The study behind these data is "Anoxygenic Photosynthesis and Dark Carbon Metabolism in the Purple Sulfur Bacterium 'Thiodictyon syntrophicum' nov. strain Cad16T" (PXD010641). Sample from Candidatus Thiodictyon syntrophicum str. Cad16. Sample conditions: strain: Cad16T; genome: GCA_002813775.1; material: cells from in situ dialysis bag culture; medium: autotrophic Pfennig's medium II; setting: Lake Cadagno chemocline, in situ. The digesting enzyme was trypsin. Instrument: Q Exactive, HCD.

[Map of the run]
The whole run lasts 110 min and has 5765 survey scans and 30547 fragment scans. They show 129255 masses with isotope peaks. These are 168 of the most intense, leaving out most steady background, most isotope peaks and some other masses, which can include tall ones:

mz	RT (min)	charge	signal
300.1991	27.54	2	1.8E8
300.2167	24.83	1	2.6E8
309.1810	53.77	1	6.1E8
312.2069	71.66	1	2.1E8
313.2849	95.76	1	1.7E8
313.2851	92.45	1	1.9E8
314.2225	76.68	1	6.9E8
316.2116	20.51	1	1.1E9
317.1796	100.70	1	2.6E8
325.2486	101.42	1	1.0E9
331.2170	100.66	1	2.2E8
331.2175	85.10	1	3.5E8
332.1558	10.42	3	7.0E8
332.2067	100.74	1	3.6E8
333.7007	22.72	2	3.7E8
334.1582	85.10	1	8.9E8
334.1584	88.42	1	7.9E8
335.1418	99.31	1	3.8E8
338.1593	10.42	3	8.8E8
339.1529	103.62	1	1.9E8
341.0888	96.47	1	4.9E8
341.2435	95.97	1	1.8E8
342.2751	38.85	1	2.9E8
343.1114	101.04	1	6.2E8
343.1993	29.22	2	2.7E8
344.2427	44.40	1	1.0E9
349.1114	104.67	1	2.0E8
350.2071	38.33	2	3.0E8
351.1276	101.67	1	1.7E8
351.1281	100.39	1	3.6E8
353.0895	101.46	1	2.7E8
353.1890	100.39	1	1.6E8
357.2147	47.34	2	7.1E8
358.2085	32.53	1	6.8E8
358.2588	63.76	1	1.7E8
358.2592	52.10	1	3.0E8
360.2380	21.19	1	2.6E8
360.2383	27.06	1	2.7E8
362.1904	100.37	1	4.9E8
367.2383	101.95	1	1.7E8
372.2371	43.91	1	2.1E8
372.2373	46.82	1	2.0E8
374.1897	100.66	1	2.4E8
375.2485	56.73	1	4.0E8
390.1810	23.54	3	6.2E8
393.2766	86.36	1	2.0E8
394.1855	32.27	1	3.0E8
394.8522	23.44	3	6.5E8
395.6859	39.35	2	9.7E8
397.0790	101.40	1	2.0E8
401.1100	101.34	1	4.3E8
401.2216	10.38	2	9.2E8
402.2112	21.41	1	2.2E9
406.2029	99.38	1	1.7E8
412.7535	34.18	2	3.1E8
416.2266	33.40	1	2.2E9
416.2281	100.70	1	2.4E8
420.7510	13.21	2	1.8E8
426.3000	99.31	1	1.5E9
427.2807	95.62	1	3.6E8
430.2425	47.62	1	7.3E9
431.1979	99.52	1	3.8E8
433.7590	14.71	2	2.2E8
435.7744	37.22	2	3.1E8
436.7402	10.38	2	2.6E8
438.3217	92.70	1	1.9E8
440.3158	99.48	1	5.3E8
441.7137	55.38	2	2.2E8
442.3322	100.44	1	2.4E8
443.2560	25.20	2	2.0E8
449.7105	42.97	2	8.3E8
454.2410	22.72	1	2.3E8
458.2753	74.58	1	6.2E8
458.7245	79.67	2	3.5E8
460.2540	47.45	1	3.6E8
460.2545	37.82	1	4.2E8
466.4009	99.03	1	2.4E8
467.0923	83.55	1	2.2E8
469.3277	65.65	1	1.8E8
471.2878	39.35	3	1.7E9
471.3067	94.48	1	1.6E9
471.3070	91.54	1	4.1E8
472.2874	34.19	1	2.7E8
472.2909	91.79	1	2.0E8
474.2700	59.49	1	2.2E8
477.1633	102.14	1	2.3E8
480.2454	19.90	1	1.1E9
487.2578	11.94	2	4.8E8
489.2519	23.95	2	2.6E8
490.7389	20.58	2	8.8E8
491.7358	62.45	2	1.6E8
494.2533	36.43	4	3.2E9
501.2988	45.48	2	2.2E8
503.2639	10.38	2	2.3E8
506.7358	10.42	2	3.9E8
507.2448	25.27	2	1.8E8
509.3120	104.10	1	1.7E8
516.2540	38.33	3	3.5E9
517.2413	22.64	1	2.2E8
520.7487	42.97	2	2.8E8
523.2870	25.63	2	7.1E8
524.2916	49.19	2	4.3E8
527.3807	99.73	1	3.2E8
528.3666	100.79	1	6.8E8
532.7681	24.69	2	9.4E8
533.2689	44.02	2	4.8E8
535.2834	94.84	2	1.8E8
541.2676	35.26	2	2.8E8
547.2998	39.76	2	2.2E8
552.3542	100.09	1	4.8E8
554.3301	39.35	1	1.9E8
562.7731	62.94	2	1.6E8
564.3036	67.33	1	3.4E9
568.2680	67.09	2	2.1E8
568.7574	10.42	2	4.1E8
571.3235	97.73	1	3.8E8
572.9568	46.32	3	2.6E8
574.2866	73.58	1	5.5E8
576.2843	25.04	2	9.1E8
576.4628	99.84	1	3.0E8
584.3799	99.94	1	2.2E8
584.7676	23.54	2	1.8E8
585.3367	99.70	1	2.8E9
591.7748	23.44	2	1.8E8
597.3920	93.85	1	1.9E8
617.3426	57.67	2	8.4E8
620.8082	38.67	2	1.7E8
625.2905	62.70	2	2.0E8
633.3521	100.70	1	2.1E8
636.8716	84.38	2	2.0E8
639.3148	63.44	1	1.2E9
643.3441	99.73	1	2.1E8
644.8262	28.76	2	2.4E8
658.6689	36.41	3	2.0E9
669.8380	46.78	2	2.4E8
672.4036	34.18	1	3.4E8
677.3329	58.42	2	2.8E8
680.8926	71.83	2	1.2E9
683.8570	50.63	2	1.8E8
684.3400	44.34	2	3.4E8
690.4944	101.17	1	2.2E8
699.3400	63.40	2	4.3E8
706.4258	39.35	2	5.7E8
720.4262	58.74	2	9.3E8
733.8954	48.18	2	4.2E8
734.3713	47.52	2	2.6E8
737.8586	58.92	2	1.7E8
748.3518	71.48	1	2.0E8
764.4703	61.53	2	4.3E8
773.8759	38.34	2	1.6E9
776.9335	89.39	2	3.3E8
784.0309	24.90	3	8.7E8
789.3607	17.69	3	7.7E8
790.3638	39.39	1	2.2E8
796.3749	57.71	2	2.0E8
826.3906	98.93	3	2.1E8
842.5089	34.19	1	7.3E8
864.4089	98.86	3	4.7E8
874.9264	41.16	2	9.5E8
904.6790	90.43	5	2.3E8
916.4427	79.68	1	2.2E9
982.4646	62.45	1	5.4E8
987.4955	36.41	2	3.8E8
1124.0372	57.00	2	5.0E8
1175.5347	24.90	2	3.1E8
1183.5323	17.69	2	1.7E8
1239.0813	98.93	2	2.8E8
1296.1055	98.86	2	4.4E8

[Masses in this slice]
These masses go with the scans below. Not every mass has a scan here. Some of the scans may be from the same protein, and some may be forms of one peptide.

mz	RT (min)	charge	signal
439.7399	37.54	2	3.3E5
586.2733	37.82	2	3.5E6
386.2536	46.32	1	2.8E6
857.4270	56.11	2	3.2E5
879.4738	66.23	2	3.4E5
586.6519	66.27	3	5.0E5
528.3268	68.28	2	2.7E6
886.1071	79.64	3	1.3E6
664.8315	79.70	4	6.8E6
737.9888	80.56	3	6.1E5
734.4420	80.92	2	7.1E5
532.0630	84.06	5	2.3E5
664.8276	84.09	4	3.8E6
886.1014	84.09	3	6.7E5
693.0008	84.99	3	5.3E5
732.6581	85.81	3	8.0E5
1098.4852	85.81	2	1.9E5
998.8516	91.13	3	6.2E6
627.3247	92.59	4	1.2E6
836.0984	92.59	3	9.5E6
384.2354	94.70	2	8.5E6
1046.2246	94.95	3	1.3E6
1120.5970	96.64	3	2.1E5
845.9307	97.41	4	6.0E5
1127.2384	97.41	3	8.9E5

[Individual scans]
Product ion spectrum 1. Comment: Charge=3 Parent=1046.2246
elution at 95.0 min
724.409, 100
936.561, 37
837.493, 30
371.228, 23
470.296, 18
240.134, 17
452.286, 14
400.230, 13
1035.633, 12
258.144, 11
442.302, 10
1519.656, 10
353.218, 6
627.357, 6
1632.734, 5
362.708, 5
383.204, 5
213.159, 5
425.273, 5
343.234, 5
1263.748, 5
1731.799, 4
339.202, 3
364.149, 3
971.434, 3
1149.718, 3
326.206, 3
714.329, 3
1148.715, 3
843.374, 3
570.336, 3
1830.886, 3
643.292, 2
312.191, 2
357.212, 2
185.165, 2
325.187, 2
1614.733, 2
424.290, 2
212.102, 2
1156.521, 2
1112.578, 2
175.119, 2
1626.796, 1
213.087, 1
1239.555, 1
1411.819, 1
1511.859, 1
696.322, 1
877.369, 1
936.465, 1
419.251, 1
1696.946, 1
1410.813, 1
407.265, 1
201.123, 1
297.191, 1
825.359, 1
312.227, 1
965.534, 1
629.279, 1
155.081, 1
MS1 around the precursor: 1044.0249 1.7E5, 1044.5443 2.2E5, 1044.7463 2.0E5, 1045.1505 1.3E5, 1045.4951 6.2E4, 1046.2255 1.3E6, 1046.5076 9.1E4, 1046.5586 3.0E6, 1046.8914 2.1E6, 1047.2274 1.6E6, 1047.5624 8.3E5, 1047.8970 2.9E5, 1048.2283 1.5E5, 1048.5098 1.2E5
Peptide call: GTVLVPDSTLEAEQGQTFDLVVLPGGLPGAR (confidence 99%)
From: DJ-1 family protein (THSYN_00140, A0A2K8U1S1, Candidatus Thiodictyon)
Peak identities:
724.409, 100 y8
936.561, 37 y10
837.493, 30 y9
371.228, 23 b4
470.296, 18 b5
240.134, 17 b3-H2O
452.286, 14 b5-H2O
400.230, 13 y4
1035.633, 12 y11
258.144, 11 b3
442.302, 10 a5
1519.656, 10 unassigned
353.218, 6 b4-H2O
627.357, 6 y7
1632.734, 5 unassigned
362.708, 5 y8++
383.204, 5 y4-NH3
213.159, 5 internal-VL
425.273, 5 unassigned
343.234, 5 a4
1263.748, 5 y13
1731.799, 4 unassigned
339.202, 3 internal-LPGA
364.149, 3 internal-TFD
971.434, 3 unassigned
1149.718, 3 y12 isotope
326.206, 3 unassigned
714.329, 3 unassigned
1148.715, 3 y12
843.374, 3 unassigned
570.336, 3 y6
1830.886, 3 unassigned
643.292, 2 internal-PDSTLE
312.191, 2 unassigned
357.212, 2 unassigned
185.165, 2 internal-VL-CO
325.187, 2 internal-LPGG
1614.733, 2 unassigned
424.290, 2 unassigned
212.102, 2 internal-PGG
1156.521, 2 unassigned
1112.578, 2 b11
175.119, 2 y1
1626.796, 1 unassigned
213.087, 1 internal-PD
1239.555, 1 unassigned
1411.819, 1 y14 isotope
1511.859, 1 y15
696.322, 1 unassigned
877.369, 1 unassigned
936.465, 1 unassigned
419.251, 1 y9++
1696.946, 1 y17
1410.813, 1 y14
407.265, 1 unassigned
201.123, 1 internal-TV
297.191, 1 unassigned
825.359, 1 unassigned
312.227, 1 internal-VLV
965.534, 1 b10-H2O
629.279, 1 unassigned
155.081, 1 internal-PG

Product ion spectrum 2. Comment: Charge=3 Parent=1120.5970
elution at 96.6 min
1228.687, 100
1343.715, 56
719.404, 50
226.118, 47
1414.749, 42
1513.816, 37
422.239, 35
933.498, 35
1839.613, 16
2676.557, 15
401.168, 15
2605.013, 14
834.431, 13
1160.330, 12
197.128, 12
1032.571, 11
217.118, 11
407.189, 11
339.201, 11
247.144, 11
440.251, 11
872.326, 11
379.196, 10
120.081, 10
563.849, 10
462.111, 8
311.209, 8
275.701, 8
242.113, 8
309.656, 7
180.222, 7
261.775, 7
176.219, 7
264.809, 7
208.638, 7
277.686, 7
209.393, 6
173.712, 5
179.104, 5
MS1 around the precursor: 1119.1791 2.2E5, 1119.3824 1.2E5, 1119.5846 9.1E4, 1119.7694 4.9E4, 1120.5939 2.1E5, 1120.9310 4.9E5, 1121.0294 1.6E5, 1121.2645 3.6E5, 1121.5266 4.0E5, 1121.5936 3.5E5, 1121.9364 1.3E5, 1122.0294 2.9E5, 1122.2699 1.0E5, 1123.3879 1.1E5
Peptide call: ATAYPGSLSVAEFPQLTLVADPVVVDGSIVTSR (confidence 90%)
From: DJ-1 family protein (THSYN_00140, A0A2K8U1S1, Candidatus Thiodictyon)
Peak identities:
1228.687, 100 y12
1343.715, 56 y13
719.404, 50 y7
226.118, 47 b3-H2O
1414.749, 42 y14
1513.816, 37 y15
422.239, 35 unassigned
933.498, 35 y9
1839.613, 16 unassigned
2676.557, 15 unassigned
401.168, 15 unassigned
2605.013, 14 unassigned
834.431, 13 y8
1160.330, 12 unassigned
197.128, 12 internal-PV
1032.571, 11 y10
217.118, 11 unassigned
407.189, 11 b4
339.201, 11 internal-PQL
247.144, 11 unassigned
440.251, 11 internal-PQLT
872.326, 11 unassigned
379.196, 10 a4
120.081, 10 imm(F)
563.849, 10 unassigned
462.111, 8 unassigned
311.209, 8 unassigned
275.701, 8 unassigned
242.113, 8 internal-PGS
309.656, 7 unassigned
180.222, 7 unassigned
261.775, 7 unassigned
176.219, 7 unassigned
264.809, 7 unassigned
208.638, 7 unassigned
277.686, 7 unassigned
209.393, 6 unassigned
173.712, 5 unassigned
179.104, 5 unassigned

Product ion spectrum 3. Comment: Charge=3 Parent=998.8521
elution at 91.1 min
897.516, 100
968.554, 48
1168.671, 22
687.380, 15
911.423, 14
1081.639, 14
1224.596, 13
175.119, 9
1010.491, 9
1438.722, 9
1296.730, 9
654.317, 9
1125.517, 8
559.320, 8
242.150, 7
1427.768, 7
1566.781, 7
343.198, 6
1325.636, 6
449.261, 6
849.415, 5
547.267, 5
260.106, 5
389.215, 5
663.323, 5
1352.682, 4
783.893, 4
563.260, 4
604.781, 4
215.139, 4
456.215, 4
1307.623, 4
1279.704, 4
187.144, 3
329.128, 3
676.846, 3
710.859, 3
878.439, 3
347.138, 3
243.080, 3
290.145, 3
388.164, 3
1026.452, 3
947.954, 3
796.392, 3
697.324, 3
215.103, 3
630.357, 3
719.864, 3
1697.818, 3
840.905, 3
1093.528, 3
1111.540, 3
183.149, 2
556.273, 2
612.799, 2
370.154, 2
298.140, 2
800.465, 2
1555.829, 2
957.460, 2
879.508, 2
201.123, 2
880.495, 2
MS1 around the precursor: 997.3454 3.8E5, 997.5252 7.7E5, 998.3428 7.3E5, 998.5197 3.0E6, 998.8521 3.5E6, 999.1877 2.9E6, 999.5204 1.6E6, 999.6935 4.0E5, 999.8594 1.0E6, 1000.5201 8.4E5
Peptide call: unknown

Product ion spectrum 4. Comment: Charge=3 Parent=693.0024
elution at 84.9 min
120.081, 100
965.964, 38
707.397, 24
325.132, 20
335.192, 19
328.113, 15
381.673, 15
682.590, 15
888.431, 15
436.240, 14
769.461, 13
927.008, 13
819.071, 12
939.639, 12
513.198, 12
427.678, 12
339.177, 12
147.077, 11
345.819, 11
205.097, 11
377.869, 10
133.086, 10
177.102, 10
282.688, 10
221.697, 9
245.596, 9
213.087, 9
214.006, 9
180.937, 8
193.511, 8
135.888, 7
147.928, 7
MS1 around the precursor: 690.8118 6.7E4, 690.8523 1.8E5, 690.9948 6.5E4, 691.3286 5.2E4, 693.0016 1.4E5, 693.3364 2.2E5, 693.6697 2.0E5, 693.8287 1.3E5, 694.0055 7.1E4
Peptide call: FGPDDPSHLADFAASLTTSK (confidence 90%)
From: Lon protease (lon, A0A2K8U2A6, Candidatus Thiodictyon)
Peak identities:
120.081, 100 imm(F)
965.964, 38 unassigned
707.397, 24 y7
325.132, 20 unassigned
335.192, 19 y3
328.113, 15 internal-PDD
381.673, 15 unassigned
682.590, 15 unassigned
888.431, 15 y17++
436.240, 14 y4
769.461, 13 unassigned
927.008, 13 unassigned
819.071, 12 unassigned
939.639, 12 unassigned
513.198, 12 unassigned
427.678, 12 unassigned
339.177, 12 unassigned
147.077, 11 unassigned
345.819, 11 unassigned
205.097, 11 b2
377.869, 10 unassigned
133.086, 10 unassigned
177.102, 10 a2
282.688, 10 unassigned
221.697, 9 unassigned
245.596, 9 unassigned
213.087, 9 unassigned
214.006, 9 unassigned
180.937, 8 unassigned
193.511, 8 unassigned
135.888, 7 unassigned
147.928, 7 unassigned

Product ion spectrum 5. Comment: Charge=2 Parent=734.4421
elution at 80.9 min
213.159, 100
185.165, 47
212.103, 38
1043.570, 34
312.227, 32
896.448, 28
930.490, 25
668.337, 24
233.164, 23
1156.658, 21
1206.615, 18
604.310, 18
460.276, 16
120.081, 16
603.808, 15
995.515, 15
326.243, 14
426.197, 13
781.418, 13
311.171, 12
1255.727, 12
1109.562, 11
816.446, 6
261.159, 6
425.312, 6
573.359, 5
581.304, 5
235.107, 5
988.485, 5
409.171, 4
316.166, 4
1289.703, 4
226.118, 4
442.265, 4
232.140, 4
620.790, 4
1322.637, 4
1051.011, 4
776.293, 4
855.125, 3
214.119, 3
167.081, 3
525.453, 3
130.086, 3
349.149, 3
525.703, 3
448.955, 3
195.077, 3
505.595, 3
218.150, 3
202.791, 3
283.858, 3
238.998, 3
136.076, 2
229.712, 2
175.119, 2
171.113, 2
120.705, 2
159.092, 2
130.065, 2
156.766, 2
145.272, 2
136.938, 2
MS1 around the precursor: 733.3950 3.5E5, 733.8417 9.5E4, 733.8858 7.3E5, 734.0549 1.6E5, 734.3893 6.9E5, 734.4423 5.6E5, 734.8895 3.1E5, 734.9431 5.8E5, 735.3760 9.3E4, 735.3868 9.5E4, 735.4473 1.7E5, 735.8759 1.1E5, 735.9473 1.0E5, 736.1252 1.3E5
Peptide call: VLVLLNNELELAK (confidence 99%)
From: Lon protease (lon, A0A2K8U2A6, Candidatus Thiodictyon)
Peak identities:
213.159, 100 b2
185.165, 47 a2
212.103, 38 unassigned
1043.570, 34 y9
312.227, 32 b3
896.448, 28 unassigned
930.490, 25 y8
668.337, 24 unassigned
233.164, 23 unassigned
1156.658, 21 y10
1206.615, 18 unassigned
604.310, 18 unassigned
460.276, 16 y4
120.081, 16 unassigned
603.808, 15 unassigned
995.515, 15 unassigned
326.243, 14 internal-LVL
426.197, 13 unassigned
781.418, 13 unassigned
311.171, 12 unassigned
1255.727, 12 y11
1109.562, 11 unassigned
816.446, 6 y7
261.159, 6 unassigned
425.312, 6 b4
573.359, 5 y5
581.304, 5 unassigned
235.107, 5 unassigned
988.485, 5 unassigned
409.171, 4 unassigned
316.166, 4 unassigned
1289.703, 4 unassigned
226.118, 4 unassigned
442.265, 4 y4-H2O
232.140, 4 unassigned
620.790, 4 unassigned
1322.637, 4 unassigned
1051.011, 4 unassigned
776.293, 4 unassigned
855.125, 3 unassigned
214.119, 3 unassigned
167.081, 3 unassigned
525.453, 3 unassigned
130.086, 3 y1-NH3
349.149, 3 unassigned
525.703, 3 unassigned
448.955, 3 unassigned
195.077, 3 unassigned
505.595, 3 unassigned
218.150, 3 y2
202.791, 3 unassigned
283.858, 3 unassigned
238.998, 3 unassigned
136.076, 2 unassigned
229.712, 2 unassigned
175.119, 2 unassigned
171.113, 2 unassigned
120.705, 2 unassigned
159.092, 2 unassigned
130.065, 2 unassigned
156.766, 2 unassigned
145.272, 2 unassigned
136.938, 2 unassigned
Looks chimeric with: IFPNVDISTTFGR (2+, m/z 733.89): y1 175.119, y2 232.140, b2 261.159, y5 581.304, y6 668.337, y7 781.418, y8 896.448, y9 995.515, y10 1109.562, y11 1206.615

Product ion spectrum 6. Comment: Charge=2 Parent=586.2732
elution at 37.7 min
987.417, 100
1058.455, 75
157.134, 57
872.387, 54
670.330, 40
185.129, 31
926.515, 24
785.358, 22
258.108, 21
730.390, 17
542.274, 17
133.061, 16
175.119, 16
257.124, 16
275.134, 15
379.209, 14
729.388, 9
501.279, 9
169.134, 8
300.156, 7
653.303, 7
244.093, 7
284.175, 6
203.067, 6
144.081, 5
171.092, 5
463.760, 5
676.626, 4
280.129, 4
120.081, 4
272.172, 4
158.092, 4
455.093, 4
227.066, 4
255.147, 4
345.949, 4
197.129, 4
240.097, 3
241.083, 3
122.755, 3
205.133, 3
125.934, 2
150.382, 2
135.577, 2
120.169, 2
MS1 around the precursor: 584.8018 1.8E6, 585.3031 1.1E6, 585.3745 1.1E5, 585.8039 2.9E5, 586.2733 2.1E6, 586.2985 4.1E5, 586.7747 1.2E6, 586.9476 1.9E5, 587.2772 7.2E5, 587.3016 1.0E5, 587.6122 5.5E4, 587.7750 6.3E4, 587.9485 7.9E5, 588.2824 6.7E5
Peptide call: IADSDQYGFR (confidence 99%)
From: Large ribosomal subunit protein uL23 (rplW, A0A2K8UE03, Candidatus Thiodictyon)
Peak identities:
987.417, 100 y8
1058.455, 75 y9
157.134, 57 a2
872.387, 54 y7
670.330, 40 y5
185.129, 31 b2
926.515, 24 unassigned
785.358, 22 y6
258.108, 21 unassigned
730.390, 17 unassigned
542.274, 17 y4
133.061, 16 unassigned
175.119, 16 y1
257.124, 16 unassigned
275.134, 15 unassigned
379.209, 14 y3
729.388, 9 unassigned
501.279, 9 unassigned
169.134, 8 unassigned
300.156, 7 b3
653.303, 7 y5-NH3
244.093, 7 internal-DQ
284.175, 6 unassigned
203.067, 6 internal-DS
144.081, 5 unassigned
171.092, 5 unassigned
463.760, 5 unassigned
676.626, 4 unassigned
280.129, 4 unassigned
120.081, 4 imm(F)
272.172, 4 unassigned
158.092, 4 y1-NH3
455.093, 4 unassigned
227.066, 4 unassigned
255.147, 4 unassigned
345.949, 4 unassigned
197.129, 4 unassigned
240.097, 3 unassigned
241.083, 3 unassigned
122.755, 3 unassigned
205.133, 3 unassigned
125.934, 2 unassigned
150.382, 2 unassigned
135.577, 2 unassigned
120.169, 2 unassigned

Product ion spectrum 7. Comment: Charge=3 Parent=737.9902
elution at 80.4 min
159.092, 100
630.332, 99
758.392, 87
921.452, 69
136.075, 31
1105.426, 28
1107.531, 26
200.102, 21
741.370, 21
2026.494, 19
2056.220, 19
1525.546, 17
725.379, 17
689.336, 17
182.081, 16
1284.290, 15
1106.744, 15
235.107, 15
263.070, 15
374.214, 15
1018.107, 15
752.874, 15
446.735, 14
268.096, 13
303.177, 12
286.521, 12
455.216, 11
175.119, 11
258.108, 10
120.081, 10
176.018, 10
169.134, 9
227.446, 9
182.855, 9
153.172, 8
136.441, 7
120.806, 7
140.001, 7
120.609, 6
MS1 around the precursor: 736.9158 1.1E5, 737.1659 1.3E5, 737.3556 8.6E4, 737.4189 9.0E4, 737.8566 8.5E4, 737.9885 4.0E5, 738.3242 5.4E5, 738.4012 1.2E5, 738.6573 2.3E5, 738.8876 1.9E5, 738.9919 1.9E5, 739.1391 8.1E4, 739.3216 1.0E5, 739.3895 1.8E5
Peptide call: M(+15.99)DEWDAAAQAWYQGQAAAGR (confidence 90%)
From: Dissimilatory-type sulfite reductase subunit alpha (THSYN_22545, A0A2K8UCY6, Candidatus Thiodictyon)
Peak identities:
159.092, 100 imm(W)
630.332, 99 y7
758.392, 87 y8
921.452, 69 y9
136.075, 31 imm(Y)
1105.426, 28 b10
1107.531, 26 y10
200.102, 21 internal-AQ
741.370, 21 y8-NH3
2026.494, 19 unassigned
2056.220, 19 unassigned
1525.546, 17 unassigned
725.379, 17 unassigned
689.336, 17 y13++
182.081, 16 unassigned
1284.290, 15 unassigned
1106.744, 15 unassigned
235.107, 15 unassigned
263.070, 15 b2
374.214, 15 y4
1018.107, 15 unassigned
752.874, 15 unassigned
446.735, 14 unassigned
268.096, 13 unassigned
303.177, 12 y3
286.521, 12 unassigned
455.216, 11 unassigned
175.119, 11 y1
258.108, 10 internal-DAA
120.081, 10 unassigned
176.018, 10 unassigned
169.134, 9 unassigned
227.446, 9 unassigned
182.855, 9 unassigned
153.172, 8 unassigned
136.441, 7 unassigned
120.806, 7 unassigned
140.001, 7 unassigned
120.609, 6 unassigned

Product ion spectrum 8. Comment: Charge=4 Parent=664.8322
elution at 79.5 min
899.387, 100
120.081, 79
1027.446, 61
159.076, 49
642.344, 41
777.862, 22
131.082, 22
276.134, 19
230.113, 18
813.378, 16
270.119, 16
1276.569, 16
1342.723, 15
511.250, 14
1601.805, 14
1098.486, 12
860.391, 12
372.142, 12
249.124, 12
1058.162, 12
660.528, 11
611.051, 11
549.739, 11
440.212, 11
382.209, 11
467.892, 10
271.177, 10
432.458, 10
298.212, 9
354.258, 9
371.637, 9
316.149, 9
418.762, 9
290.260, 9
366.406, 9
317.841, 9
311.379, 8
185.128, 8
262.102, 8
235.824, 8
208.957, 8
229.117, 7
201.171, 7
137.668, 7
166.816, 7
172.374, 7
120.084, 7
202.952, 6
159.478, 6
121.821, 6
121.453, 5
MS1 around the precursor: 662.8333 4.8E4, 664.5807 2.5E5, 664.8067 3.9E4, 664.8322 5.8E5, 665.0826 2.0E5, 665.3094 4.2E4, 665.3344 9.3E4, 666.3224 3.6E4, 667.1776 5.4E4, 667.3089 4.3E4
Peptide call: SAADILALFQAGGLTQAGAPSHNGHHGG as its M+1 isotope (confidence 90%)
From: Dinitrogenase iron-molybdenum cofactor biosynthesis protein (THSYN_19135, A0A2K8UBC1, Candidatus Thiodictyon)
Peak identities:
899.387, 100 y9
120.081, 79 imm(F)
1027.446, 61 y11
159.076, 49 b2
642.344, 41 b7
777.862, 22 y17++
131.082, 22 a2
276.134, 19 internal-FQ
230.113, 18 b3
813.378, 16 y18++
270.119, 16 y3
1276.569, 16 unassigned
1342.723, 15 unassigned
511.250, 14 unassigned
1601.805, 14 unassigned
1098.486, 12 y12
860.391, 12 unassigned
372.142, 12 unassigned
249.124, 12 unassigned
1058.162, 12 unassigned
660.528, 11 unassigned
611.051, 11 unassigned
549.739, 11 y12++
440.212, 11 b5-H2O
382.209, 11 unassigned
467.892, 10 unassigned
271.177, 10 unassigned
432.458, 10 unassigned
298.212, 9 internal-ILA
354.258, 9 unassigned
371.637, 9 unassigned
316.149, 9 unassigned
418.762, 9 unassigned
290.260, 9 unassigned
366.406, 9 unassigned
317.841, 9 unassigned
311.379, 8 unassigned
185.128, 8 internal-LA
262.102, 8 unassigned
235.824, 8 unassigned
208.957, 8 unassigned
229.117, 7 internal-DI
201.171, 7 unassigned
137.668, 7 unassigned
166.816, 7 unassigned
172.374, 7 unassigned
120.084, 7 unassigned
202.952, 6 unassigned
159.478, 6 unassigned
121.821, 6 unassigned
121.453, 5 unassigned

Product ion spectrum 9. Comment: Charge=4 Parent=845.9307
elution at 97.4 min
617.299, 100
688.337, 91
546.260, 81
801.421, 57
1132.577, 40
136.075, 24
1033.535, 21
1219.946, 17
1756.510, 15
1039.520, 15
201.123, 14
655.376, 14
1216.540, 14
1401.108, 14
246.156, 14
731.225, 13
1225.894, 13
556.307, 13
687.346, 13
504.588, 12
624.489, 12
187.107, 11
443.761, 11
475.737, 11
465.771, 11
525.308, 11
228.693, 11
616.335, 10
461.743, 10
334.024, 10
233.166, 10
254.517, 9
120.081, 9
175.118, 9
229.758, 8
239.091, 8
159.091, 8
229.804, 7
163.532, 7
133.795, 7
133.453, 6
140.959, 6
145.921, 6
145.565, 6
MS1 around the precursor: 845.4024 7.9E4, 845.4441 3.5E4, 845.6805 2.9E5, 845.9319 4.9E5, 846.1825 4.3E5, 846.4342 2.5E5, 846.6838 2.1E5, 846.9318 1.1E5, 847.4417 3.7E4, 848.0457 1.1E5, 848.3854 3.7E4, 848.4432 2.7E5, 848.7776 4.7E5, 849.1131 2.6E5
Peptide call: LGAQSVVSGAYGPNAFDTLSAAGIAM(+15.99)LLAAGNEAR as its M+1 isotope (confidence 85%)
From: Dinitrogenase iron-molybdenum cofactor biosynthesis protein (THSYN_19135, A0A2K8UBC1, Candidatus Thiodictyon)
Peak identities:
617.299, 100 y6
688.337, 91 y7
546.260, 81 y5
801.421, 57 y8
1132.577, 40 y11
136.075, 24 imm(Y)
1033.535, 21 b11
1219.946, 17 unassigned
1756.510, 15 unassigned
1039.520, 15 unassigned
201.123, 14 internal-LS
655.376, 14 b7
1216.540, 14 unassigned
1401.108, 14 unassigned
246.156, 14 y2
731.225, 13 unassigned
1225.894, 13 unassigned
556.307, 13 b6
687.346, 13 unassigned
504.588, 12 unassigned
624.489, 12 unassigned
187.107, 11 internal-SV
443.761, 11 unassigned
475.737, 11 unassigned
465.771, 11 unassigned
525.308, 11 unassigned
228.693, 11 unassigned
616.335, 10 unassigned
461.743, 10 unassigned
334.024, 10 unassigned
233.166, 10 unassigned
254.517, 9 unassigned
120.081, 9 imm(F)
175.118, 9 y1
229.758, 8 unassigned
239.091, 8 unassigned
159.091, 8 unassigned
229.804, 7 unassigned
163.532, 7 unassigned
133.795, 7 unassigned
133.453, 6 unassigned
140.959, 6 unassigned
145.921, 6 unassigned
145.565, 6 unassigned

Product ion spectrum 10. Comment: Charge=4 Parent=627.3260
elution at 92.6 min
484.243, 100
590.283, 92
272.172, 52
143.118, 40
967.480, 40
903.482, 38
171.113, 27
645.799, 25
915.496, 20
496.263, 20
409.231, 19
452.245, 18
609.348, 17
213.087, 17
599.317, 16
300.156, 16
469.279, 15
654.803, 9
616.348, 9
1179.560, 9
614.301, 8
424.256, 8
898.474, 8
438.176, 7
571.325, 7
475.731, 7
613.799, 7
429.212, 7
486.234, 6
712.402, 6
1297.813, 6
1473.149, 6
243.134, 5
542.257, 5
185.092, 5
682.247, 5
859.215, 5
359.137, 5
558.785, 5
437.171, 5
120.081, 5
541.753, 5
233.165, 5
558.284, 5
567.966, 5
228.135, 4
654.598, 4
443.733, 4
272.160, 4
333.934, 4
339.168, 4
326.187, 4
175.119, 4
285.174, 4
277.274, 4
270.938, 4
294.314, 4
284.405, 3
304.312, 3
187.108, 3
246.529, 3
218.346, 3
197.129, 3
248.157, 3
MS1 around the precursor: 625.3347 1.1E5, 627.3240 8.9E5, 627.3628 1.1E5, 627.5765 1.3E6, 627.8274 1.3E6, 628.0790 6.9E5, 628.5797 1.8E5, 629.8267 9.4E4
Peptide call: IGLANFLEGIGIEPDPNM(+15.99)LSHPR (confidence 99%)
From: Dissimilatory-type sulfite reductase subunit alpha (THSYN_22545, A0A2K8UCY6, Candidatus Thiodictyon)
Peak identities:
484.243, 100 y8++
590.283, 92 y10++
272.172, 52 y2
143.118, 40 a2
967.480, 40 y8
903.482, 38 y8-CH4SO
171.113, 27 b2
645.799, 25 y11-H2O++
915.496, 20 b9
496.263, 20 y4
409.231, 19 y3
452.245, 18 y8-CH4SO++
609.348, 17 y5
213.087, 17 internal-PD
599.317, 16 b6-NH3
300.156, 16 internal-LEG
469.279, 15 b5
654.803, 9 y11++
616.348, 9 b6
1179.560, 9 y10
614.301, 8 unassigned
424.256, 8 unassigned
898.474, 8 b9-NH3
438.176, 7 unassigned
571.325, 7 unassigned
475.731, 7 y8-NH3++
613.799, 7 unassigned
429.212, 7 unassigned
486.234, 6 unassigned
712.402, 6 b7-NH3
1297.813, 6 unassigned
1473.149, 6 unassigned
243.134, 5 internal-LE
542.257, 5 y9++ isotope
185.092, 5 internal-PD-CO
682.247, 5 unassigned
859.215, 5 unassigned
359.137, 5 internal-PNM(+15.99)
558.785, 5 y10-CH4SO++ isotope
437.171, 5 unassigned
120.081, 5 imm(F)
541.753, 5 y9++
233.165, 5 unassigned
558.284, 5 y10-CH4SO++
567.966, 5 unassigned
228.135, 4 internal-GIG
654.598, 4 unassigned
443.733, 4 unassigned
272.160, 4 unassigned
333.934, 4 unassigned
339.168, 4 unassigned
326.187, 4 unassigned
175.119, 4 y1
285.174, 4 unassigned
277.274, 4 unassigned
270.938, 4 unassigned
294.314, 4 unassigned
284.405, 3 unassigned
304.312, 3 unassigned
187.108, 3 unassigned
246.529, 3 unassigned
218.346, 3 unassigned
197.129, 3 unassigned
248.157, 3 unassigned

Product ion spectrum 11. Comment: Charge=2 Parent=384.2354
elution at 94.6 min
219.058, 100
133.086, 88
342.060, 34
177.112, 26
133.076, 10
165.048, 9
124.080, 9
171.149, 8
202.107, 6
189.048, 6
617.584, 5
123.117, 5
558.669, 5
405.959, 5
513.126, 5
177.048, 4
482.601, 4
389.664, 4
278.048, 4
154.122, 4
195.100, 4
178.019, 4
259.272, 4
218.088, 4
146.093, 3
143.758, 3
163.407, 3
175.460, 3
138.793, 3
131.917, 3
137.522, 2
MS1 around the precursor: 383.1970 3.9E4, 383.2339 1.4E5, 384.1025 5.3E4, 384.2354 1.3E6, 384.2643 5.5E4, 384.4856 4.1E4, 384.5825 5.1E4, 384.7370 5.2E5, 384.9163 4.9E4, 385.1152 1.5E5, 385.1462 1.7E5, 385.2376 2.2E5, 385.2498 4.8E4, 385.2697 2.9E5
Peptide call: no peptide assigned

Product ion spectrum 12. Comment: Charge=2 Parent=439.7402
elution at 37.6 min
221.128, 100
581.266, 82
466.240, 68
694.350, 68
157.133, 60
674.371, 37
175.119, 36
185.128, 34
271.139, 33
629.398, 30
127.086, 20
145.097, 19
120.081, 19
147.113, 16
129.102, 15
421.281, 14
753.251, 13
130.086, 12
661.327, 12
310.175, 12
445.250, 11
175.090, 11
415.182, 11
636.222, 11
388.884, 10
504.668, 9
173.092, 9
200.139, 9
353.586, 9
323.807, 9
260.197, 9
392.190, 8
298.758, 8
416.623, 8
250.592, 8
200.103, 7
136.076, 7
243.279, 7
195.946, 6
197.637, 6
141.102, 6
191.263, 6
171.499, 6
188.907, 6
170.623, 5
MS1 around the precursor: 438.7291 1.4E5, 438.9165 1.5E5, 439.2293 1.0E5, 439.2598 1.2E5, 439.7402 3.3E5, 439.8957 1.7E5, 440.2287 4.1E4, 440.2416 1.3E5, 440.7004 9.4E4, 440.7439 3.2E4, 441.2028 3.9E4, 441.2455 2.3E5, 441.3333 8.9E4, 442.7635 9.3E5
Peptide call: ALIDGYAR (confidence 80%)
From: Lon protease (lon, A0A2K8U2A6, Candidatus Thiodictyon), if the peptide is right
Peak identities:
221.128, 100 unassigned
581.266, 82 y5
466.240, 68 y4
694.350, 68 y6
157.133, 60 a2
674.371, 37 unassigned
175.119, 36 y1
185.128, 34 b2
271.139, 33 unassigned
629.398, 30 unassigned
127.086, 20 unassigned
145.097, 19 unassigned
120.081, 19 unassigned
147.113, 16 unassigned
129.102, 15 unassigned
421.281, 14 unassigned
753.251, 13 unassigned
130.086, 12 unassigned
661.327, 12 unassigned
310.175, 12 unassigned
445.250, 11 unassigned
175.090, 11 unassigned
415.182, 11 unassigned
636.222, 11 unassigned
388.884, 10 unassigned
504.668, 9 unassigned
173.092, 9 unassigned
200.139, 9 unassigned
353.586, 9 unassigned
323.807, 9 unassigned
260.197, 9 unassigned
392.190, 8 y3-NH3
298.758, 8 unassigned
416.623, 8 unassigned
250.592, 8 unassigned
200.103, 7 unassigned
136.076, 7 imm(Y)
243.279, 7 unassigned
195.946, 6 unassigned
197.637, 6 unassigned
141.102, 6 unassigned
191.263, 6 unassigned
171.499, 6 unassigned
188.907, 6 unassigned
170.623, 5 unassigned

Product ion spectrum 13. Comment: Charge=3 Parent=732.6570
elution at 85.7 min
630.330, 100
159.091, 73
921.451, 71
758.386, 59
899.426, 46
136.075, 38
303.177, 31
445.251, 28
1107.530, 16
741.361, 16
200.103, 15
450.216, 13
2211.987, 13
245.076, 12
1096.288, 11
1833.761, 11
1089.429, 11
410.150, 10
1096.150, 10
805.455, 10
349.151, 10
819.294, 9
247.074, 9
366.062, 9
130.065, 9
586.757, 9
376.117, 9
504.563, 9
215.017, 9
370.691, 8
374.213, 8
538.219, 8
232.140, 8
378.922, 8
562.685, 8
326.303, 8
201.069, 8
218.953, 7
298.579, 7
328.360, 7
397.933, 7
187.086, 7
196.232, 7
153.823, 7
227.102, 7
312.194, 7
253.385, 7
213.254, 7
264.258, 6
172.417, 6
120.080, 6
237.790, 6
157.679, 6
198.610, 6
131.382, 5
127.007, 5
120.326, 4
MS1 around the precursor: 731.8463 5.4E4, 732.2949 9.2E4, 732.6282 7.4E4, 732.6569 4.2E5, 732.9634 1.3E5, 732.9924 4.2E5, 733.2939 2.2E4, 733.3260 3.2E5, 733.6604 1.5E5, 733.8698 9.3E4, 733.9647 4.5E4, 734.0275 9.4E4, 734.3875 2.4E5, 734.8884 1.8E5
Relative to scan 7, the neutral mass is about 16.00 Da lighter. The peaks in common include that scan's y3, y4, y7, y8, y9 and y10. Shifted by that mass: scan 7's b2 to 247.074, b10 to 1089.429.
Peptide call: MDEWDAAAQAWYQGQAAAGR (confidence 99%)
From: Dissimilatory-type sulfite reductase subunit alpha (THSYN_22545, A0A2K8UCY6, Candidatus Thiodictyon)
Peak identities:
630.330, 100 y7
159.091, 73 imm(W)
921.451, 71 y9
758.386, 59 y8
899.426, 46 unassigned
136.075, 38 imm(Y)
303.177, 31 y3
445.251, 28 y5
1107.530, 16 y10
741.361, 16 y8-NH3
200.103, 15 internal-AQ
450.216, 13 unassigned
2211.987, 13 unassigned
245.076, 12 internal-DE
1096.288, 11 unassigned
1833.761, 11 unassigned
1089.429, 11 b10
410.150, 10 unassigned
1096.150, 10 unassigned
805.455, 10 unassigned
349.151, 10 internal-YQG
819.294, 9 b7
247.074, 9 b2
366.062, 9 unassigned
130.065, 9 unassigned
586.757, 9 unassigned
376.117, 9 b3
504.563, 9 unassigned
215.017, 9 unassigned
370.691, 8 unassigned
374.213, 8 y4
538.219, 8 unassigned
232.140, 8 y2
378.922, 8 unassigned
562.685, 8 unassigned
326.303, 8 unassigned
201.069, 8 unassigned
218.953, 7 unassigned
298.579, 7 unassigned
328.360, 7 unassigned
397.933, 7 unassigned
187.086, 7 unassigned
196.232, 7 unassigned
153.823, 7 unassigned
227.102, 7 unassigned
312.194, 7 unassigned
253.385, 7 unassigned
213.254, 7 unassigned
264.258, 6 unassigned
172.417, 6 unassigned
120.080, 6 unassigned
237.790, 6 unassigned
157.679, 6 unassigned
198.610, 6 unassigned
131.382, 5 unassigned
127.007, 5 unassigned
120.326, 4 unassigned

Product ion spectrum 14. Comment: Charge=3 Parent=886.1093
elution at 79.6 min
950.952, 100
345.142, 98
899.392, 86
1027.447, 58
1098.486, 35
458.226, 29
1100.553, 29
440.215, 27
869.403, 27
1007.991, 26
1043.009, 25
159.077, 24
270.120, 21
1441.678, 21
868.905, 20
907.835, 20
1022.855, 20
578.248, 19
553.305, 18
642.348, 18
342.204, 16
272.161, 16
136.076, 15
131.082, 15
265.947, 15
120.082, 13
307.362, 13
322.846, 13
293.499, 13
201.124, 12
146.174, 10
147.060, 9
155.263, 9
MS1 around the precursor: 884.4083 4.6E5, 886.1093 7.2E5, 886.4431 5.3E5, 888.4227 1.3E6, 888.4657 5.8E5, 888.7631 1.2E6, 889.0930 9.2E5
Peptide call: SAADILALFQAGGLTQAGAPSHNGHHGG as its M+1 isotope (confidence 90%)
From: Dinitrogenase iron-molybdenum cofactor biosynthesis protein (THSYN_19135, A0A2K8UBC1, Candidatus Thiodictyon)
Peak identities:
950.952, 100 y20++
345.142, 98 b4
899.392, 86 y9
1027.447, 58 y11
1098.486, 35 y12
458.226, 29 b5
1100.553, 29 unassigned
440.215, 27 b5-H2O
869.403, 27 y19-NH3++ isotope
1007.991, 26 unassigned
1043.009, 25 y22++
159.077, 24 b2
270.120, 21 y3
1441.678, 21 unassigned
868.905, 20 y19-NH3++
907.835, 20 unassigned
1022.855, 20 unassigned
578.248, 19 y6
553.305, 18 b6-H2O
642.348, 18 b7
342.204, 16 internal-DIL
272.161, 16 internal-GLT
136.076, 15 unassigned
131.082, 15 a2
265.947, 15 unassigned
120.082, 13 imm(F)
307.362, 13 unassigned
322.846, 13 unassigned
293.499, 13 unassigned
201.124, 12 unassigned
146.174, 10 unassigned
147.060, 9 unassigned
155.263, 9 unassigned

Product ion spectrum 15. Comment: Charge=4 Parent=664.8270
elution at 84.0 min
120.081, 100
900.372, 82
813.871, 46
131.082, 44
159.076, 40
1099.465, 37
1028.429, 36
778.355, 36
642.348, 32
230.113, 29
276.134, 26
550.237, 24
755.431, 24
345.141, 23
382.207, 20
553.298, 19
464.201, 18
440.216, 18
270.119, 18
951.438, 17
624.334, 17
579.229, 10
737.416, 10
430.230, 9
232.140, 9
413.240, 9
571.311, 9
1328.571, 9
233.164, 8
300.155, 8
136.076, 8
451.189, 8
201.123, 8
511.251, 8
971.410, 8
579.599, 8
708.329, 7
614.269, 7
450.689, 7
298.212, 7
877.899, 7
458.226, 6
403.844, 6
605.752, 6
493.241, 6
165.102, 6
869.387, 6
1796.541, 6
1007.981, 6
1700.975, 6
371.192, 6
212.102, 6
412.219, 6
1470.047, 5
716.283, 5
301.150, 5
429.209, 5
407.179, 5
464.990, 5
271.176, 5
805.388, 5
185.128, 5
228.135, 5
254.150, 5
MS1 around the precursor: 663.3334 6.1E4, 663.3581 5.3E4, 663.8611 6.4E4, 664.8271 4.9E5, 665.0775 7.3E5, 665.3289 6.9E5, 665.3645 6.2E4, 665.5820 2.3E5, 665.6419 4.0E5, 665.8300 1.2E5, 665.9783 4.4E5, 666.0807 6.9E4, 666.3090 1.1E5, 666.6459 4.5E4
Peptide call: SAADILALFQAGGLTQAGAPSHN(+0.98)GHHGG (confidence 99%)
From: Dinitrogenase iron-molybdenum cofactor biosynthesis protein (THSYN_19135, A0A2K8UBC1, Candidatus Thiodictyon)
Peak identities:
120.081, 100 imm(F)
900.372, 82 y9
813.871, 46 y18++
131.082, 44 a2
159.076, 40 b2
1099.465, 37 y12
1028.429, 36 y11
778.355, 36 y17++
642.348, 32 b7
230.113, 29 b3
276.134, 26 internal-FQ
550.237, 24 y12++
755.431, 24 b8
345.141, 23 b4
382.207, 20 unassigned
553.298, 19 b6-H2O
464.201, 18 y5
440.216, 18 b5-H2O
270.119, 18 y3
951.438, 17 y20++
624.334, 17 b7-H2O
579.229, 10 y6
737.416, 10 b8-H2O
430.230, 9 a5
232.140, 9 unassigned
413.240, 9 internal-ADIL
571.311, 9 b6
1328.571, 9 y14
233.164, 8 unassigned
300.155, 8 internal-ADI
136.076, 8 unassigned
451.189, 8 unassigned
201.123, 8 unassigned
511.251, 8 unassigned
971.410, 8 y10
579.599, 8 unassigned
708.329, 7 unassigned
614.269, 7 y13++
450.689, 7 y9++
298.212, 7 internal-ILA
877.899, 7 y19++
458.226, 6 b5
403.844, 6 unassigned
605.752, 6 y13-NH3++
493.241, 6 unassigned
165.102, 6 unassigned
869.387, 6 y19-NH3++
1796.541, 6 unassigned
1007.981, 6 y21++
1700.975, 6 unassigned
371.192, 6 internal-AADI
212.102, 6 b3-H2O
412.219, 6 unassigned
1470.047, 5 unassigned
716.283, 5 y7
301.150, 5 internal-TQA
429.209, 5 unassigned
407.179, 5 y4
464.990, 5 unassigned
271.176, 5 unassigned
805.388, 5 unassigned
185.128, 5 internal-LA
228.135, 5 internal-GGL
254.150, 5 unassigned

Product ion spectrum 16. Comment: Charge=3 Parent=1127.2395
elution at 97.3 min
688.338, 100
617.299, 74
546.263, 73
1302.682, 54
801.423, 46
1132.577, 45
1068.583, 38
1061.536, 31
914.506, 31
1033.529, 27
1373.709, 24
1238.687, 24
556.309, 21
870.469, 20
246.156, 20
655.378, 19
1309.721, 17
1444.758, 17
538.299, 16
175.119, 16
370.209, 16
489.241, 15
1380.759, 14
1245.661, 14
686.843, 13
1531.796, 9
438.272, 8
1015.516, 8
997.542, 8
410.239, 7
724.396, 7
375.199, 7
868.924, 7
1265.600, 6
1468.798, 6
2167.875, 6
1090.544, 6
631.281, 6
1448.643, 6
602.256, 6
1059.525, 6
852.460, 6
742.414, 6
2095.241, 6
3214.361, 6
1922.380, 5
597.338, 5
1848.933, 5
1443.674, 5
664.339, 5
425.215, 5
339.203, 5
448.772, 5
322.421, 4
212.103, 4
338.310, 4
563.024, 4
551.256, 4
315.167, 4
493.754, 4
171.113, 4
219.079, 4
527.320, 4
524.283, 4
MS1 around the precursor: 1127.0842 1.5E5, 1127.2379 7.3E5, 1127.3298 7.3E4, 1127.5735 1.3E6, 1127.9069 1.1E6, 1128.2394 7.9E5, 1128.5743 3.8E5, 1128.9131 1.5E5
Peptide call: LGAQSVVSGAYGPNAFDTLSAAGIAM(+15.99)LLAAGNEAR (confidence 99%)
From: Dinitrogenase iron-molybdenum cofactor biosynthesis protein (THSYN_19135, A0A2K8UBC1, Candidatus Thiodictyon)
Peak identities:
688.338, 100 y7
617.299, 74 y6
546.263, 73 y5
1302.682, 54 y13
801.423, 46 y8
1132.577, 45 y11
1068.583, 38 y11-CH4SO
1061.536, 31 y10
914.506, 31 y9
1033.529, 27 b11
1373.709, 24 y14
1238.687, 24 y13-CH4SO
556.309, 21 b6
870.469, 20 b10
246.156, 20 y2
655.378, 19 b7
1309.721, 17 y14-CH4SO
1444.758, 17 y15
538.299, 16 b6-H2O
175.119, 16 y1
370.209, 16 b4
489.241, 15 y4
1380.759, 14 y15-CH4SO
1245.661, 14 y12
686.843, 13 unassigned
1531.796, 9 y16
438.272, 8 unassigned
1015.516, 8 b11-H2O
997.542, 8 y10-CH4SO
410.239, 7 unassigned
724.396, 7 b8-H2O
375.199, 7 y3
868.924, 7 unassigned
1265.600, 6 unassigned
1468.798, 6 unassigned
2167.875, 6 unassigned
1090.544, 6 b12
631.281, 6 unassigned
1448.643, 6 unassigned
602.256, 6 unassigned
1059.525, 6 unassigned
852.460, 6 b10-H2O
742.414, 6 b8
2095.241, 6 unassigned
3214.361, 6 unassigned
1922.380, 5 unassigned
597.338, 5 unassigned
1848.933, 5 unassigned
1443.674, 5 unassigned
664.339, 5 unassigned
425.215, 5 unassigned
339.203, 5 unassigned
448.772, 5 unassigned
322.421, 4 unassigned
212.103, 4 internal-PN
338.310, 4 unassigned
563.024, 4 unassigned
551.256, 4 unassigned
315.167, 4 internal-QSV
493.754, 4 unassigned
171.113, 4 b2
219.079, 4 internal-AM(+15.99)
527.320, 4 unassigned
524.283, 4 unassigned

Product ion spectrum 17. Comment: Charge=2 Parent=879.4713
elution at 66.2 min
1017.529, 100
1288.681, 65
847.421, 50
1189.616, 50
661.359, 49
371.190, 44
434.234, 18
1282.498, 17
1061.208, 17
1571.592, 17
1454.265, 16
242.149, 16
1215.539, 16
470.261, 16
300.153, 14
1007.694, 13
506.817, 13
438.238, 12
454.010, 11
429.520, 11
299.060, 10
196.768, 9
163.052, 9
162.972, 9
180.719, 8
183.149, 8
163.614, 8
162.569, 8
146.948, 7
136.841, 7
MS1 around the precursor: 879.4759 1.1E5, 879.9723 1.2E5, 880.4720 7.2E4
Peptide call: AAVEVVTAGLADGAVTASR (confidence 90%)
From: DJ-1 family protein (THSYN_00140, A0A2K8U1S1, Candidatus Thiodictyon)
Peak identities:
1017.529, 100 y11
1288.681, 65 y14
847.421, 50 y9
1189.616, 50 y13
661.359, 49 y7
371.190, 44 b4
434.234, 18 y4
1282.498, 17 unassigned
1061.208, 17 unassigned
1571.592, 17 unassigned
1454.265, 16 unassigned
242.149, 16 b3
1215.539, 16 unassigned
470.261, 16 b5
300.153, 14 internal-AVE
1007.694, 13 unassigned
506.817, 13 unassigned
438.238, 12 unassigned
454.010, 11 unassigned
429.520, 11 unassigned
299.060, 10 unassigned
196.768, 9 unassigned
163.052, 9 unassigned
162.972, 9 unassigned
180.719, 8 unassigned
183.149, 8 unassigned
163.614, 8 unassigned
162.569, 8 unassigned
146.948, 7 unassigned
136.841, 7 unassigned

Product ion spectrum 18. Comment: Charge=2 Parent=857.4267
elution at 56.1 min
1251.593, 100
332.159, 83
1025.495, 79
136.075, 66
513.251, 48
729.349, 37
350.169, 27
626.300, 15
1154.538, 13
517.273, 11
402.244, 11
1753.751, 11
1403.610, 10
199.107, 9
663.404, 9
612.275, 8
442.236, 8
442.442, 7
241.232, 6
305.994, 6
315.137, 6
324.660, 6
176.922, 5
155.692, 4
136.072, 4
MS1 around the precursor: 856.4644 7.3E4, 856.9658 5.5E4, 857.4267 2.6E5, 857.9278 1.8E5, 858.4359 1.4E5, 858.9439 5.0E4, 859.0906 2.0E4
Peptide call: VSYLPEPAGAPDDQVR (confidence 90%)
From: Lon protease (lon, A0A2K8U2A6, Candidatus Thiodictyon)
Peak identities:
1251.593, 100 y12
332.159, 83 b3-H2O
1025.495, 79 y10
136.075, 66 imm(Y)
513.251, 48 y10++
729.349, 37 y6
350.169, 27 b3
626.300, 15 y12++
1154.538, 13 y11
517.273, 11 y4
402.244, 11 y3
1753.751, 11 unassigned
1403.610, 10 unassigned
199.107, 9 unassigned
663.404, 9 unassigned
612.275, 8 unassigned
442.236, 8 unassigned
442.442, 7 unassigned
241.232, 6 unassigned
305.994, 6 unassigned
315.137, 6 unassigned
324.660, 6 unassigned
176.922, 5 unassigned
155.692, 4 unassigned
136.072, 4 unassigned

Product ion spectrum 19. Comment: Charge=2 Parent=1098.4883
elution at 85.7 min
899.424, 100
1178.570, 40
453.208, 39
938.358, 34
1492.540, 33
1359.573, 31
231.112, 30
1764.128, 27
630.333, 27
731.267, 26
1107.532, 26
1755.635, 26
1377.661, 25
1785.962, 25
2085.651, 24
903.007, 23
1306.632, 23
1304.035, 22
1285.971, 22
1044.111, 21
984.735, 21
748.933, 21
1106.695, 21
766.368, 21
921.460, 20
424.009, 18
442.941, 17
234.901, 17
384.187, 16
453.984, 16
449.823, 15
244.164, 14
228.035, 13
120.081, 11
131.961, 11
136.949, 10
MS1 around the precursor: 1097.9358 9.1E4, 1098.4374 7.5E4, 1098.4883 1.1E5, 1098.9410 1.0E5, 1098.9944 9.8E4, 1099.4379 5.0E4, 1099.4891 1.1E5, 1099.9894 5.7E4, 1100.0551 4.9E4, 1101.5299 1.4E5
The same neutral mass as scan 13, at another charge and at about the same time. The peaks in common include that scan's y7, y9 and y10.
Peptide call: MDEWDAAAQAWYQGQAAAGR (confidence 90%)
From: Dissimilatory-type sulfite reductase subunit alpha (THSYN_22545, A0A2K8UCY6, Candidatus Thiodictyon)
Peak identities:
899.424, 100 unassigned
1178.570, 40 y11
453.208, 39 unassigned
938.358, 34 unassigned
1492.540, 33 unassigned
1359.573, 31 unassigned
231.112, 30 unassigned
1764.128, 27 unassigned
630.333, 27 y7
731.267, 26 unassigned
1107.532, 26 y10
1755.635, 26 unassigned
1377.661, 25 y13
1785.962, 25 unassigned
2085.651, 24 unassigned
903.007, 23 unassigned
1306.632, 23 y12
1304.035, 22 unassigned
1285.971, 22 unassigned
1044.111, 21 unassigned
984.735, 21 unassigned
748.933, 21 unassigned
1106.695, 21 unassigned
766.368, 21 unassigned
921.460, 20 y9
424.009, 18 unassigned
442.941, 17 unassigned
234.901, 17 unassigned
384.187, 16 unassigned
453.984, 16 unassigned
449.823, 15 unassigned
244.164, 14 unassigned
228.035, 13 unassigned
120.081, 11 unassigned
131.961, 11 unassigned
136.949, 10 unassigned

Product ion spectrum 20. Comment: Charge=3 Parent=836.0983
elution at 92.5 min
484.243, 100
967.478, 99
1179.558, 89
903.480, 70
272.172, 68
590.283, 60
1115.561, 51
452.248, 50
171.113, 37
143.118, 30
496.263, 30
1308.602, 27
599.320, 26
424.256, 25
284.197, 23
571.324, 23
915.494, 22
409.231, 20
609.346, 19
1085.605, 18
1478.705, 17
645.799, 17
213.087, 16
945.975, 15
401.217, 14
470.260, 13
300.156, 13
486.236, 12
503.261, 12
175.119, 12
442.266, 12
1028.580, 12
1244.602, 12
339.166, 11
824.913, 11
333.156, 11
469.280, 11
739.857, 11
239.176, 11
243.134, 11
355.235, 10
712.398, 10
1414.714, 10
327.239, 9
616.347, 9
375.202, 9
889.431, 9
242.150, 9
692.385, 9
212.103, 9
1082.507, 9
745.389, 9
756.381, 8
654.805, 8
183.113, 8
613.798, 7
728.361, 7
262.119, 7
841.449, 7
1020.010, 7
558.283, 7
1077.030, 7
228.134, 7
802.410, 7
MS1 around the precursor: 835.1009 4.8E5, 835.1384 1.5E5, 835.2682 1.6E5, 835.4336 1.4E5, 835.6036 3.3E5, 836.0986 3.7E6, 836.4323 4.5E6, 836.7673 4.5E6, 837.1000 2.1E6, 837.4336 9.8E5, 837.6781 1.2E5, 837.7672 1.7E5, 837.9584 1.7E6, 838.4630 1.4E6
Same neutral mass as scan 10, at another charge and at about the same time. The peaks in common include that scan's y3, y4, y5, y8, y8++, y10, y10++ and y11++.
Peptide call: IGLANFLEGIGIEPDPNM(+15.99)LSHPR (confidence 99%)
From: Dissimilatory-type sulfite reductase subunit alpha (THSYN_22545, A0A2K8UCY6, Candidatus Thiodictyon)
Peak identities:
484.243, 100 y8++
967.478, 99 y8
1179.558, 89 y10
903.480, 70 y8-CH4SO
272.172, 68 y2
590.283, 60 y10++
1115.561, 51 y10-CH4SO
452.248, 50 b5-NH3
171.113, 37 b2
143.118, 30 a2
496.263, 30 y4
1308.602, 27 y11
599.320, 26 b6-NH3
424.256, 25 unassigned
284.197, 23 b3
571.324, 23 unassigned
915.494, 22 b9
409.231, 20 y3
609.346, 19 y5
1085.605, 18 b11
1478.705, 17 y13
645.799, 17 y11-H2O++
213.087, 16 internal-PD
945.975, 15 y17++
401.217, 14 unassigned
470.260, 13 unassigned
300.156, 13 internal-LEG
486.236, 12 unassigned
503.261, 12 unassigned
175.119, 12 y1
442.266, 12 unassigned
1028.580, 12 b10
1244.602, 12 y11-CH4SO
339.166, 11 unassigned
824.913, 11 y15++
333.156, 11 internal-ANF
469.280, 11 b5
739.857, 11 y13++
239.176, 11 unassigned
243.134, 11 internal-LE
355.235, 10 b4
712.398, 10 b7-NH3
1414.714, 10 y13-CH4SO
327.239, 9 a4
616.347, 9 b6
375.202, 9 internal-NFL
889.431, 9 y16++
242.150, 9 internal-GLA
692.385, 9 y6-CH4SO
212.103, 9 internal-PN
1082.507, 9 y9
745.389, 9 unassigned
756.381, 8 y6
654.805, 8 y11++
183.113, 8 unassigned
613.798, 7 unassigned
728.361, 7 unassigned
262.119, 7 internal-NF
841.449, 7 b8-NH3
1020.010, 7 unassigned
558.283, 7 y10-CH4SO++
1077.030, 7 unassigned
228.134, 7 internal-GIG
802.410, 7 unassigned

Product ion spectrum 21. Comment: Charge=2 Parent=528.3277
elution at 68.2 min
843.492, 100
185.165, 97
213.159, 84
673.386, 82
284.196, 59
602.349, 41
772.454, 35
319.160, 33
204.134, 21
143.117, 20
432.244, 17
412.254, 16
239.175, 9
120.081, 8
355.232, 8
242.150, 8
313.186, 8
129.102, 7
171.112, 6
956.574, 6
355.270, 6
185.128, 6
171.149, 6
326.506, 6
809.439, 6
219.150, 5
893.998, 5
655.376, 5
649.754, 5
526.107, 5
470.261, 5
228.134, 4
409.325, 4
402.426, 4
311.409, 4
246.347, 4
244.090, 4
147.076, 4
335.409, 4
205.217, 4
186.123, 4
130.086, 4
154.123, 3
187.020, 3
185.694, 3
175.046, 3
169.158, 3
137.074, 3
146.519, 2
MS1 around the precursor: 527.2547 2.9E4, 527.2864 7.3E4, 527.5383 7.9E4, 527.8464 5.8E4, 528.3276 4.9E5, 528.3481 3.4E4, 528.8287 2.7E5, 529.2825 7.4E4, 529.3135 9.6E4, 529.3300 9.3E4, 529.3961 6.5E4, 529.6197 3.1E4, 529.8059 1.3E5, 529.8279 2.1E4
Peptide call: VLAVAGLLDGK (confidence 99%)
From: DJ-1 family protein (THSYN_00140, A0A2K8U1S1, Candidatus Thiodictyon)
Peak identities:
843.492, 100 y9
185.165, 97 a2
213.159, 84 b2
673.386, 82 y7
284.196, 59 b3
602.349, 41 y6
772.454, 35 y8
319.160, 33 y3
204.134, 21 y2
143.117, 20 internal-AV-CO
432.244, 17 y4
412.254, 16 unassigned
239.175, 9 unassigned
120.081, 8 unassigned
355.232, 8 internal-LAVA
242.150, 8 internal-AVA
313.186, 8 unassigned
129.102, 7 y1-H2O
171.112, 6 internal-AV
956.574, 6 y10
355.270, 6 unassigned
185.128, 6 internal-LA
171.149, 6 unassigned
326.506, 6 unassigned
809.439, 6 unassigned
219.150, 5 unassigned
893.998, 5 unassigned
655.376, 5 y7-H2O
649.754, 5 unassigned
526.107, 5 unassigned
470.261, 5 unassigned
228.134, 4 internal-VAG
409.325, 4 unassigned
402.426, 4 unassigned
311.409, 4 unassigned
246.347, 4 unassigned
244.090, 4 unassigned
147.076, 4 unassigned
335.409, 4 unassigned
205.217, 4 unassigned
186.123, 4 y2-H2O
130.086, 4 y1-NH3
154.123, 3 unassigned
187.020, 3 unassigned
185.694, 3 unassigned
175.046, 3 unassigned
169.158, 3 unassigned
137.074, 3 unassigned
146.519, 2 unassigned

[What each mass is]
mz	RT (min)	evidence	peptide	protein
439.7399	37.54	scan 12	ALIDGYAR (uncertain)	lon, if the peptide is right
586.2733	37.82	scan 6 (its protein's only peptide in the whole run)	IADSDQYGFR	rplW (rests on one peptide)
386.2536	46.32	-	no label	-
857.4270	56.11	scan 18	VSYLPEPAGAPDDQVR	lon
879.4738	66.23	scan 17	AAVEVVTAGLADGAVTASR	DJ-1 family protein (A0A2K8U1S1)
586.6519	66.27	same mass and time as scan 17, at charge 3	AAVEVVTAGLADGAVTASR	DJ-1 family protein (A0A2K8U1S1)
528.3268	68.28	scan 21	VLAVAGLLDGK	DJ-1 family protein (A0A2K8U1S1)
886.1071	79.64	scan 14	SAADILALFQAGGLTQAGAPSHNGHHGG as its M+1 isotope	Dinitrogenase iron-molybdenum cofactor biosynthesis protein (A0A2K8UBC1)
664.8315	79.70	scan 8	SAADILALFQAGGLTQAGAPSHNGHHGG as its M+1 isotope	Dinitrogenase iron-molybdenum cofactor biosynthesis protein (A0A2K8UBC1)
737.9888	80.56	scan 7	M(+15.99)DEWDAAAQAWYQGQAAAGR	Dissimilatory-type sulfite reductase subunit alpha (A0A2K8UCY6)
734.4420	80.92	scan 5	VLVLLNNELELAK	lon
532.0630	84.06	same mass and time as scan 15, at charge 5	SAADILALFQAGGLTQAGAPSHN(+0.98)GHHGG	Dinitrogenase iron-molybdenum cofactor biosynthesis protein (A0A2K8UBC1)
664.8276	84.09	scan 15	SAADILALFQAGGLTQAGAPSHN(+0.98)GHHGG	Dinitrogenase iron-molybdenum cofactor biosynthesis protein (A0A2K8UBC1)
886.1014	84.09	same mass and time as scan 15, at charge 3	SAADILALFQAGGLTQAGAPSHN(+0.98)GHHGG	Dinitrogenase iron-molybdenum cofactor biosynthesis protein (A0A2K8UBC1)
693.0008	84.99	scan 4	FGPDDPSHLADFAASLTTSK	lon
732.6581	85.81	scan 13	MDEWDAAAQAWYQGQAAAGR	Dissimilatory-type sulfite reductase subunit alpha (A0A2K8UCY6)
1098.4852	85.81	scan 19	MDEWDAAAQAWYQGQAAAGR	Dissimilatory-type sulfite reductase subunit alpha (A0A2K8UCY6)
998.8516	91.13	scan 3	no label	-
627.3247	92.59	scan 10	IGLANFLEGIGIEPDPNM(+15.99)LSHPR	Dissimilatory-type sulfite reductase subunit alpha (A0A2K8UCY6)
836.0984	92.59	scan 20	IGLANFLEGIGIEPDPNM(+15.99)LSHPR	Dissimilatory-type sulfite reductase subunit alpha (A0A2K8UCY6)
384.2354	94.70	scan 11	no label	-
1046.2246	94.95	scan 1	GTVLVPDSTLEAEQGQTFDLVVLPGGLPGAR	DJ-1 family protein (A0A2K8U1S1)
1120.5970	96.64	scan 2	ATAYPGSLSVAEFPQLTLVADPVVVDGSIVTSR	DJ-1 family protein (A0A2K8U1S1)
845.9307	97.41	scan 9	LGAQSVVSGAYGPNAFDTLSAAGIAM(+15.99)LLAAGNEAR as its M+1 isotope	Dinitrogenase iron-molybdenum cofactor biosynthesis protein (A0A2K8UBC1)
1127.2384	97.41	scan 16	LGAQSVVSGAYGPNAFDTLSAAGIAM(+15.99)LLAAGNEAR	Dinitrogenase iron-molybdenum cofactor biosynthesis protein (A0A2K8UBC1)

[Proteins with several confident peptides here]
- Scans 1, 2, 17 and 21: 4 peptides of DJ-1 family protein (THSYN_00140, A0A2K8U1S1, Candidatus Thiodictyon). These scans cover residues 27-76, 107-117 and 119-151 of its 184 residues.
- Scans 4, 5 and 18: 3 peptides of Lon protease (lon, A0A2K8U2A6, Candidatus Thiodictyon). These scans cover residues 138-153, 184-203 and 223-235 of its 799 residues. Scan 12 may belong here too.
- Scans 7, 10, 13, 19 and 20: 2 peptides of Dissimilatory-type sulfite reductase subunit alpha (THSYN_22545, A0A2K8UCY6, Candidatus Thiodictyon). These scans cover residues 369-391 and 398-417 of its 417 residues.
- Scans 8, 9, 14, 15 and 16: 2 peptides of Dinitrogenase iron-molybdenum cofactor biosynthesis protein (THSYN_19135, A0A2K8UBC1, Candidatus Thiodictyon). These scans cover residues 61-123 of its 123 residues.